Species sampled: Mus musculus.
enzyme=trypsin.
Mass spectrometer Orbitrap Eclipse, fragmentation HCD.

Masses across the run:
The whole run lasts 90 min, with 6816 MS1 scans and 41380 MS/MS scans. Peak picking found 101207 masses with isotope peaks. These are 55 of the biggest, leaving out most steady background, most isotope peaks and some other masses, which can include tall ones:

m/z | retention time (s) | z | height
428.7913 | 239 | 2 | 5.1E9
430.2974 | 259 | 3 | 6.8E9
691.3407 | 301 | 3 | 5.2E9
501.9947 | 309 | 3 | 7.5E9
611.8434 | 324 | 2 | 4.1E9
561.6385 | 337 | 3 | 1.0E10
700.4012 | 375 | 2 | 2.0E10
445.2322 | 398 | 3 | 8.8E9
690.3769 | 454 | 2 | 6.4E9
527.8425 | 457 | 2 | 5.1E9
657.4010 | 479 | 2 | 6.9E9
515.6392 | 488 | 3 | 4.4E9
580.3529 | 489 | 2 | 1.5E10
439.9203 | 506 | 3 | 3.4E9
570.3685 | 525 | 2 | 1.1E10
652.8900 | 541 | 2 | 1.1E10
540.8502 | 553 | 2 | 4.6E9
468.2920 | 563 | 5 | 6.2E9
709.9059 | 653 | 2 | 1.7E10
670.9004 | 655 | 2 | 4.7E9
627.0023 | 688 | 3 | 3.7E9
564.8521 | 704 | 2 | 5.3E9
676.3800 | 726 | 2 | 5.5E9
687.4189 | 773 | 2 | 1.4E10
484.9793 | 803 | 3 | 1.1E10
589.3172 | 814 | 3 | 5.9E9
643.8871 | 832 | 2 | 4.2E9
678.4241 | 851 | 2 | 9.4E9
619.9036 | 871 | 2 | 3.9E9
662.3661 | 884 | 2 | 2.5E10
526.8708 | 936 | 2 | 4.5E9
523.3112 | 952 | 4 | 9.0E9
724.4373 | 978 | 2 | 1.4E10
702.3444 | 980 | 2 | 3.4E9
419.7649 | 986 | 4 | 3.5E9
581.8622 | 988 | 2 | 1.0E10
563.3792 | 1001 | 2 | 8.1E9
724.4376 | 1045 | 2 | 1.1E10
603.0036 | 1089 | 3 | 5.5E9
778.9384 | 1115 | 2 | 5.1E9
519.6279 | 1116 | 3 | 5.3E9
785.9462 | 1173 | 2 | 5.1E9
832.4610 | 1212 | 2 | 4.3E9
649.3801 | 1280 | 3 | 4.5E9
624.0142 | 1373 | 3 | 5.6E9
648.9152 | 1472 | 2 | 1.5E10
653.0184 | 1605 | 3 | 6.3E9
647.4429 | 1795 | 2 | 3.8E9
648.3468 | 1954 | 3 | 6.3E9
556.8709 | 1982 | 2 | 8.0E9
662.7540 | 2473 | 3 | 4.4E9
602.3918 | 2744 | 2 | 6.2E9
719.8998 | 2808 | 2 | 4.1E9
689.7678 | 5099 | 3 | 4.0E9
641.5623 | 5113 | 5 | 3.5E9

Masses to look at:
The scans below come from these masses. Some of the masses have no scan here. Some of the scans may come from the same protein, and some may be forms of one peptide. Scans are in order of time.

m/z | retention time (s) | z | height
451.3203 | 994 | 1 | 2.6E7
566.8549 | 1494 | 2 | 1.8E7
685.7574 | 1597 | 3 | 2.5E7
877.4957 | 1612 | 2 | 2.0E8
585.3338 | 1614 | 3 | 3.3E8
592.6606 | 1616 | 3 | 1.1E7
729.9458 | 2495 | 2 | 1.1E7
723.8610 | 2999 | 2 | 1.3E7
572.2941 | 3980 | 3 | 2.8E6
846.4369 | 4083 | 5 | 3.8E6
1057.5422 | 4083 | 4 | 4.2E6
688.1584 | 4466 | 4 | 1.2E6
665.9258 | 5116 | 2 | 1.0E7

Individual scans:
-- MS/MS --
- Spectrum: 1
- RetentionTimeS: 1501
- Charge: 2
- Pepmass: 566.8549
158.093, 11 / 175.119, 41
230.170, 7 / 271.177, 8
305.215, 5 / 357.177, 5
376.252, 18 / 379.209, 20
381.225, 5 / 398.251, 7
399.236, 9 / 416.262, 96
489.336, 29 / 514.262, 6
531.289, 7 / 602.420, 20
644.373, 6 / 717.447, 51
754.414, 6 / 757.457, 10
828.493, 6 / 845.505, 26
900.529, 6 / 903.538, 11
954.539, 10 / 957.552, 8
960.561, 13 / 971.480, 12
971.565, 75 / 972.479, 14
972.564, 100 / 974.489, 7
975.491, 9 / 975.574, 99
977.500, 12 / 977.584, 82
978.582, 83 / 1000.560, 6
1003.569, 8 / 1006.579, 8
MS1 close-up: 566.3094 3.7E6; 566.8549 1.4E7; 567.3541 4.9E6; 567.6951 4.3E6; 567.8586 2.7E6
Rank 1: [TMTpro]-ALLDQIR
Assignment confidence: 99%
Source protein: Actin nucleation-promoting factor WASL (Wasl, Q91YD9) (or a close relative)
Annotated peaks:
- y(3), 416.26
- b(4), 717.45
- y(1), 175.12
- b(2), 489.34
- b(5), 845.51
- b(3), 602.42
- b(1), 376.25
- y(1)-17, 158.09
- y(6), 757.46
- y(3)-17, 399.24
- y(2)-17, 271.18
- y(3)-18, 398.25
- y(4), 531.29
- y(5), 644.37
- y(4)-17, 514.26
- internal LDQ, 357.18
- whole tag, 305.22

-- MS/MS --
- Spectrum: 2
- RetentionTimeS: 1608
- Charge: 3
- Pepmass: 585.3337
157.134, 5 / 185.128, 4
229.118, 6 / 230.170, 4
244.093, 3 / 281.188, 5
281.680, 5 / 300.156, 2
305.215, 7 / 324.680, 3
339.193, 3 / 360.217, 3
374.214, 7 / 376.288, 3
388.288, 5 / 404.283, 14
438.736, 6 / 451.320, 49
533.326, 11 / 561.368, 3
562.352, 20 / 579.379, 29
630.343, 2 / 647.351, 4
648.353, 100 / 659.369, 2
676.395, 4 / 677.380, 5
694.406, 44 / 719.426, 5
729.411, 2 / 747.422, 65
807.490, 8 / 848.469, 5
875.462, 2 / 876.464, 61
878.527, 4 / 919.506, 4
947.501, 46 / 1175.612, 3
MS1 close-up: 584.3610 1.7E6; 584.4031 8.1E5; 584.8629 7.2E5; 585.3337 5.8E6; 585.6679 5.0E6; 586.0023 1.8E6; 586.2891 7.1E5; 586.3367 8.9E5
Rank 1: [TMTpro]-VEDVEALDQK[TMTpro]
Assignment confidence: 99%
Source protein: Glycogen phosphorylase, brain form (Pygb, Q8CI94)
Annotated peaks:
- b(3), 648.35
- b(4), 747.42
- b(5), 876.46
- y(1), 451.32
- b(6), 947.50
- y(3), 694.41
- y(2), 579.38
- y(2)-17, 562.35
- b(1), 404.28
- b(2), 533.33
- y(4), 807.49
- whole tag, 305.22
- internal VE, 229.12
- a(4), 719.43
- internal AL-28, 157.13
- a(5), 848.47
- y(3)-17, 677.38
- y(2)-17(2+), 281.68
- y(5), 878.53
- y(3)-18, 676.40
- a(6), 919.51
- internal AL, 185.13
- b(8), 1175.61
- a(1), 376.29
- y(3)-17(2+), 339.19
- internal DQ, 244.09
- y(2)-18, 561.37
- internal VEA, 300.16
- b(3)-18, 630.34
- b(4)-18, 729.41

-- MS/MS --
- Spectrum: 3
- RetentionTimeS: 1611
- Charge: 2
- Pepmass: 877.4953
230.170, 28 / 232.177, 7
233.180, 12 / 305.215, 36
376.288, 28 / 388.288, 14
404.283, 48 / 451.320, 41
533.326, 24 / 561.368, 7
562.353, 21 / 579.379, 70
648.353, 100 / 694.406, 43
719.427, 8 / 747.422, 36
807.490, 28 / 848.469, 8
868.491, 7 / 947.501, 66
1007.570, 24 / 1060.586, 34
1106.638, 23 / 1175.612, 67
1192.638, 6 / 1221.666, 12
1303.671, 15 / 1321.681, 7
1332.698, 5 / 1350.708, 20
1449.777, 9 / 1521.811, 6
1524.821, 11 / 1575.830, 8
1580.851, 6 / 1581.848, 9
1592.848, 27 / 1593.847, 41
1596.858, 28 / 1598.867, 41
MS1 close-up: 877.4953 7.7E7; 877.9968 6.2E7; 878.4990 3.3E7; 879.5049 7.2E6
The same neutral mass as scan 2, at another charge and at about the same time. The peaks in common include that scan's b(3), b(4), b(6), b(8), y(1), y(2), y(3) and y(4).
Rank 1: [TMTpro]-VEDVEALDQK[TMTpro]
Assignment confidence: 99%
Source protein: Glycogen phosphorylase, brain form (Pygb, Q8CI94)
Annotated peaks:
- b(3), 648.35
- y(2), 579.38
- b(8), 1175.61
- b(6), 947.50
- b(1), 404.28
- y(3), 694.41
- y(1), 451.32
- b(4), 747.42
- whole tag, 305.22
- b(7), 1060.59
- y(4), 807.49
- a(1), 376.29
- b(2), 533.33
- y(6), 1007.57
- y(7), 1106.64
- y(2)-17, 562.35
- y(9), 1350.71
- b(9), 1303.67
- y(8), 1221.67
- a(4), 719.43
- y(2)-18, 561.37
- p-18(2+), 868.49
- y(9)-18, 1332.70

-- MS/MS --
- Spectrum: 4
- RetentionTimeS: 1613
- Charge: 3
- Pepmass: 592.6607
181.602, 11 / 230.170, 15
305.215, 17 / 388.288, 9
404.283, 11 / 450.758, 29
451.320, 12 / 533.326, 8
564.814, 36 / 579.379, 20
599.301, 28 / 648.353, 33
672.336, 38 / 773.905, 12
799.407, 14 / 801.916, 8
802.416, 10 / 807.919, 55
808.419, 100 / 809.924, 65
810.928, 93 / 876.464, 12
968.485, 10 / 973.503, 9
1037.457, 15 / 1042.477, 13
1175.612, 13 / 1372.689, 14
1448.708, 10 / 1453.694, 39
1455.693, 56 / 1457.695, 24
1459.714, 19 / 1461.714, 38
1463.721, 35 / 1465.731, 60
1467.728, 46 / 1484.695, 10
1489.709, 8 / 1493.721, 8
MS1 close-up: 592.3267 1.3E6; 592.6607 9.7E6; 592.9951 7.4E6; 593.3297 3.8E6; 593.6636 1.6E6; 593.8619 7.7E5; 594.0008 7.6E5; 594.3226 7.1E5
Compared with scan 2, this peptide measures about 21.98 Da heavier. Recurring here: that scan's b(1), b(2), b(3), b(5), y(1) and y(2).
Rank 1: [TMTpro]-VEDVEALDQK[TMTpro] and a sodium ion in place of a proton (+21.982 Da), position not fixed by the fragments
Assignment confidence: 90%
Source protein: Glycogen phosphorylase, brain form (Pygb, Q8CI94)
Annotated peaks:
- y(7)(2+), 564.81
- b(3), 648.35
- y(5)(2+), 450.76
- y(2), 579.38
- whole tag, 305.22
- y(9), 1372.69
- y(1), 451.32
- b(5), 876.46
- b(1), 404.28
- b(2), 533.33

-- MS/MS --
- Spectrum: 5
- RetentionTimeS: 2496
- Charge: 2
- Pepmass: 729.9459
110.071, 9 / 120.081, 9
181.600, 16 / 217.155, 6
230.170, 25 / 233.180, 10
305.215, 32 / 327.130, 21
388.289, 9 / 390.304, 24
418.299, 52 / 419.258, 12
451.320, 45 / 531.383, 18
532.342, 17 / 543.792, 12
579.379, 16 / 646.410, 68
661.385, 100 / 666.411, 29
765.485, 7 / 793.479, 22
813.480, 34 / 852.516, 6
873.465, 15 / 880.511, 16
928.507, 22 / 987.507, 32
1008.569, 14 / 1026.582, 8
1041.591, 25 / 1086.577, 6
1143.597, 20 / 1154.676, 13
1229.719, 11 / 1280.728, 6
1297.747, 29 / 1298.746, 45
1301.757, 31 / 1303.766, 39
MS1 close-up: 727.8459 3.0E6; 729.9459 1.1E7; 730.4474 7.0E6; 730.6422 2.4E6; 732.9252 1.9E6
Rank 1: [TMTpro]-LLDFSQK[TMTpro]
Assignment confidence: 99%
Source protein: Exportin-1 (Xpo1, Q6P5F9)
Annotated peaks:
- b(3), 646.41
- b(1), 418.30
- y(1), 451.32
- y(4), 813.48
- whole tag, 305.22
- y(3), 666.41
- y(6), 1041.59
- a(1), 390.30
- y(5), 928.51
- b(4), 793.48
- b(2), 531.38
- y(2), 579.38
- b(5), 880.51
- b(6), 1008.57
- imm F, 120.08
- a(4), 765.49
- a(5), 852.52

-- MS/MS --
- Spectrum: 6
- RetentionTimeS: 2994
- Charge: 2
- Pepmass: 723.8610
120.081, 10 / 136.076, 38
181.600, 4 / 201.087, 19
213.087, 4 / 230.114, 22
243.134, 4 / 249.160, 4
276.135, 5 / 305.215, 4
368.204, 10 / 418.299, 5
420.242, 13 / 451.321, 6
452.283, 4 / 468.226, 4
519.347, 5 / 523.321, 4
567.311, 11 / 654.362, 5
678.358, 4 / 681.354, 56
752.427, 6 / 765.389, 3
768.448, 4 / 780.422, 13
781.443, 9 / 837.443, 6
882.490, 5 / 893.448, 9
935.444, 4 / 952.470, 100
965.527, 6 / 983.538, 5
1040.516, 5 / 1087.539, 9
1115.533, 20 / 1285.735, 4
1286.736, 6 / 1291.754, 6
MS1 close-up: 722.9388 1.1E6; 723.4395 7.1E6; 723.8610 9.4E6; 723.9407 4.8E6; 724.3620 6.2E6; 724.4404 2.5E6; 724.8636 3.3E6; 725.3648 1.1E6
Rank 1: [TMTpro]-DFNVGDYIEA
Assignment confidence: 99%
Source protein: Glycogen phosphorylase, brain form (Pygb, Q8CI94)
Annotated peaks:
- b(6), 952.47
- b(3), 681.35
- imm Y, 136.08
- b(7), 1115.53
- y(2)-18, 201.09
- b(4), 780.42
- b(1), 420.24
- b(2), 567.31
- imm F, 120.08
- a(7), 1087.54
- b(5), 837.44
- a(4), 752.43
- whole tag, 305.22
- internal IE, 243.13
- b(6)-17, 935.44

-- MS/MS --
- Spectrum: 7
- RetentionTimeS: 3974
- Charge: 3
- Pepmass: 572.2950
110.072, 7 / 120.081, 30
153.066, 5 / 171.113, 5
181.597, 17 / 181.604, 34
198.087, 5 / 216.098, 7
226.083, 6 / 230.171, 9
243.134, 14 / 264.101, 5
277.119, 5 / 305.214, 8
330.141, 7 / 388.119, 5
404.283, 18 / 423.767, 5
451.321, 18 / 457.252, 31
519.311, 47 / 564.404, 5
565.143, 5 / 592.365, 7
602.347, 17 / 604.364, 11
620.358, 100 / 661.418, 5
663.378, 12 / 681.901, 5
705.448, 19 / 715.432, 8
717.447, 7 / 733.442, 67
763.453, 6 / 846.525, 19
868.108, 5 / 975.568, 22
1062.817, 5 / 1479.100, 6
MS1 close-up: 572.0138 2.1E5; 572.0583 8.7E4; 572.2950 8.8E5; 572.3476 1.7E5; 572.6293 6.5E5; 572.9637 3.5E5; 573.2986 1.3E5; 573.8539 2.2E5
Rank 1: [TMTpro]-VDTILEFSQNMN
Assignment confidence: 99%
Source protein: Exportin-1 (Xpo1, Q6P5F9)
Annotated peaks:
- b(3), 620.36
- b(4), 733.44
- b(2), 519.31
- imm F, 120.08
- b(6), 975.57
- a(4), 705.45
- b(5), 846.53
- b(1), 404.28
- b(3)-18, 602.35
- internal LE, 243.13
- b(4)-18, 715.43
- whole tag, 305.21
- internal SQ, 216.10
- internal SQN, 330.14
- a(3), 592.37
- y(2), 264.10
- internal EF, 277.12
- internal SQ-18, 198.09

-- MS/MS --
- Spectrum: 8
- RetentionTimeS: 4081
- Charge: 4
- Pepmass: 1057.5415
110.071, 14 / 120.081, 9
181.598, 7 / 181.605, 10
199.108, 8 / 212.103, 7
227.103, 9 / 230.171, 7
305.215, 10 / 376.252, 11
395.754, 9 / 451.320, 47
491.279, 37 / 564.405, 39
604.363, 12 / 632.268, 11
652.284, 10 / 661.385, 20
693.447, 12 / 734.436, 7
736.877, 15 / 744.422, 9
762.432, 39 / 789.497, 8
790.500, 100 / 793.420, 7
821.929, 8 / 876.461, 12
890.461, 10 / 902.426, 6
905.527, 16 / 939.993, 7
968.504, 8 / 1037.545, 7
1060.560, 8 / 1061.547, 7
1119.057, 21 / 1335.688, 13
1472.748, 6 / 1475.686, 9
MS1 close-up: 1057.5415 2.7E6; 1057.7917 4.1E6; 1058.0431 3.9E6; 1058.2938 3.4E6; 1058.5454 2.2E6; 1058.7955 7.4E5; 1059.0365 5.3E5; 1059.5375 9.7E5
Rank 1: [TMTpro]-ADIGTPSNFQHIGHVGWDPNTGFDLNNLDPELK[TMTpro]
Assignment confidence: 99%
Source protein: Actin nucleation-promoting factor WASL (Wasl, Q91YD9)
Annotated peaks:
- y(4), 790.50
- y(1), 451.32
- y(2), 564.41
- b(5), 762.43
- b(2), 491.28
- b(18)(2+), 1119.06
- b(4), 661.39
- y(5), 905.53
- b(11)(2+), 736.88
- imm H, 110.07
- b(10), 1335.69
- b(3), 604.36
- y(3), 693.45
- b(1), 376.25
- internal PNTGFD, 632.27
- whole tag, 305.22
- b(14)(2+), 890.46
- b(5)-18, 744.42
- y(4)(2+), 395.75
- imm F, 120.08
- internal PE, 227.10
- b(8), 1060.56
- internal TP, 199.11
- b(13)(2+), 821.93
- b(16)(2+), 968.50
- b(12)(2+), 793.42
- b(17)(2+), 1061.55
- a(5), 734.44
- internal PN, 212.10
- b(15)(2+), 939.99
- b(11), 1472.75

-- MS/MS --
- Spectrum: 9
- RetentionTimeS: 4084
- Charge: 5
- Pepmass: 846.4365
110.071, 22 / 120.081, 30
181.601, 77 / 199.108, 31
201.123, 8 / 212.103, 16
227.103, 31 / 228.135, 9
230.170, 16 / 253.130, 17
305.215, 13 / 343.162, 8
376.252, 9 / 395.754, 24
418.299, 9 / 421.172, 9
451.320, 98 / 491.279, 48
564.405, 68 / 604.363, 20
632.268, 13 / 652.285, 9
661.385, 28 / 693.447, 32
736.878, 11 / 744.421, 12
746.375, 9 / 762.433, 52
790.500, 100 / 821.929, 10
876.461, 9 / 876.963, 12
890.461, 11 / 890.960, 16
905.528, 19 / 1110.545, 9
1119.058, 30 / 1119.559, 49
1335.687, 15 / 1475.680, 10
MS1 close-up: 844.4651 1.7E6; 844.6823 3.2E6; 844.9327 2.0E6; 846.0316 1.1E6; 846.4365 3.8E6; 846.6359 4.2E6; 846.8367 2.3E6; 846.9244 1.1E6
Rank 1: [TMTpro]-ADIGTPSNFQHIGHVGWDPNTGFDLNNLDPELK[TMTpro] as its M+1 isotope
Assignment confidence: 90%
Source protein: Actin nucleation-promoting factor WASL (Wasl, Q91YD9)
Annotated peaks:
- y(4), 790.50
- y(1), 451.32
- y(2), 564.41
- b(5), 762.43
- b(18)(2+) 13C, 1119.56
- b(2), 491.28
- y(3), 693.45
- internal TP, 199.11
- internal PE, 227.10
- imm F, 120.08
- b(18)(2+), 1119.06
- b(4), 661.39
- y(4)(2+), 395.75
- imm H, 110.07
- b(3), 604.36
- y(5), 905.53
- b(14)(2+) 13C, 890.96
- internal PN, 212.10
- b(10), 1335.69
- whole tag, 305.22
- internal PNTGFD, 632.27
- b(5)-18, 744.42
- b(14)(2+), 890.46
- b(11)(2+), 736.88
- b(13)(2+), 821.93
- b(18)(3+), 746.38
- internal LN, 228.14
- b(1), 376.25
- internal TGFD, 421.17
- b(18)-17(2+), 1110.55
- internal DLN, 343.16

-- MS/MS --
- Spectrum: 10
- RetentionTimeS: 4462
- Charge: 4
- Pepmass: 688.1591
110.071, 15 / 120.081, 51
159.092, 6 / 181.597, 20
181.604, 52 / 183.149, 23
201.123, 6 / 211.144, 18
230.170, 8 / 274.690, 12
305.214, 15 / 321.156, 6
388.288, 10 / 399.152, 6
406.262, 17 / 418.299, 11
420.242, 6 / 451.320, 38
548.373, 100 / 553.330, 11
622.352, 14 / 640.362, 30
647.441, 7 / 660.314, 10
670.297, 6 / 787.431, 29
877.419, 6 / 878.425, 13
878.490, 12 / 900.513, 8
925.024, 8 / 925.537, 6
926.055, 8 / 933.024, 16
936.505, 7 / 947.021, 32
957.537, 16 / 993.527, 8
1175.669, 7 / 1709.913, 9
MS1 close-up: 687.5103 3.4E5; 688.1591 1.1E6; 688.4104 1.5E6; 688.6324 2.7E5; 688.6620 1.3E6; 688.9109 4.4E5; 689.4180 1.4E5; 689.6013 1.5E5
Rank 1: [TMTpro]-TFSFLGFEIVRPGHPLVPK[TMTpro]
Assignment confidence: 99%
Source protein: Ornithine decarboxylase antizyme 1 (Oaz1, P54369)
Annotated peaks:
- y(2), 548.37
- imm F, 120.08
- y(1), 451.32
- b(14)(2+), 947.02
- b(3), 640.36
- b(4), 787.43
- internal PL-28, 183.15
- internal PL, 211.14
- b(1), 406.26
- b(6), 957.54
- whole tag, 305.21
- imm H, 110.07
- b(3)-18, 622.35
- b(13)(2+), 878.49
- y(2)(2+), 274.69
- b(2), 553.33
- b(5), 900.51
- y(3), 647.44

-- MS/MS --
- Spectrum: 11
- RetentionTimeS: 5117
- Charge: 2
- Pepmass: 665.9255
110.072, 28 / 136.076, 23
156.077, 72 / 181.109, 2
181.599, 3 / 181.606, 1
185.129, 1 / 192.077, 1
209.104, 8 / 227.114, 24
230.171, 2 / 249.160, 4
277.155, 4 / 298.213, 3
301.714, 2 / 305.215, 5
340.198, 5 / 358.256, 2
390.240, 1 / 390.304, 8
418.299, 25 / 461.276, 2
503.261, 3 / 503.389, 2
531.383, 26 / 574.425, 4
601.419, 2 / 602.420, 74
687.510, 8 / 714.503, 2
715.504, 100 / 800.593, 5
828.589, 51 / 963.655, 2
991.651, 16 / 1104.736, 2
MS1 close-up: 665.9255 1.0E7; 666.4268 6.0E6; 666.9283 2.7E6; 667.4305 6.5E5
Rank 1: [TMTpro]-LLALIYLAH
Assignment confidence: 99%
Source protein: Golgi phosphoprotein 3 (Golph3, Q9CRA5)
Annotated peaks:
- b(4), 715.50
- b(3), 602.42
- y(1), 156.08
- b(5), 828.59
- imm H, 110.07
- b(2), 531.38
- b(1), 418.30
- y(2), 227.11
- imm Y, 136.08
- b(6), 991.65
- a(1), 390.30
- a(4), 687.51
- y(2)-18, 209.10
- a(5), 800.59
- y(3), 340.20
- whole tag, 305.22
- a(3), 574.43
- internal IY, 277.16
- internal IY-28, 249.16
- y(4), 503.26
- internal LAL, 298.21
- a(6), 963.66
- a(2), 503.39
- b(7), 1104.74
- internal ALIY, 461.28
- internal LA, 185.13
- internal LIY, 390.24

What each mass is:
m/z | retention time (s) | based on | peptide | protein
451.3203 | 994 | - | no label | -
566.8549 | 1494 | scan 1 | [TMTpro]-ALLDQIR | Wasl (or a close relative)
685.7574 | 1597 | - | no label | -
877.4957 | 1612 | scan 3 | [TMTpro]-VEDVEALDQK[TMTpro] | Pygb
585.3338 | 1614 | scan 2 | [TMTpro]-VEDVEALDQK[TMTpro] | Pygb
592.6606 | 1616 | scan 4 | [TMTpro]-VEDVEALDQK[TMTpro], carrying a sodium ion in place of a proton (+21.982 Da) at an undetermined site | Pygb
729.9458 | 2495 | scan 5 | [TMTpro]-LLDFSQK[TMTpro] | Xpo1
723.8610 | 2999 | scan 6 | [TMTpro]-DFNVGDYIEA | Pygb
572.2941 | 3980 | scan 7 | [TMTpro]-VDTILEFSQNMN | Xpo1
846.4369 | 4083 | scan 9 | [TMTpro]-ADIGTPSNFQHIGHVGWDPNTGFDLNNLDPELK[TMTpro] as its M+1 isotope | Wasl
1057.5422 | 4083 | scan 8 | [TMTpro]-ADIGTPSNFQHIGHVGWDPNTGFDLNNLDPELK[TMTpro] | Wasl
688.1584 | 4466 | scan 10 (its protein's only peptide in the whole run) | [TMTpro]-TFSFLGFEIVRPGHPLVPK[TMTpro] | Oaz1 (rests on one peptide)
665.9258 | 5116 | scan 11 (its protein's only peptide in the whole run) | [TMTpro]-LLALIYLAH | Golph3 (rests on one peptide)

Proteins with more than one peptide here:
- Scans 1, 8 and 9: 2 peptides of Actin nucleation-promoting factor WASL (Wasl, Q91YD9). These scans cover residues 198-230 and 404-410 of its 501 residues. 1 of the peptides could also come from a close relative.
- Scans 2, 3, 4 and 6: 2 peptides of Glycogen phosphorylase, brain form (Pygb, Q8CI94). These scans cover residues 257-266 and 716-725 of its 843 residues.
- Scans 5 and 7: 2 peptides of Exportin-1 (Xpo1, Q6P5F9). These scans cover residues 16-22 and 63-74 of its 1071 residues.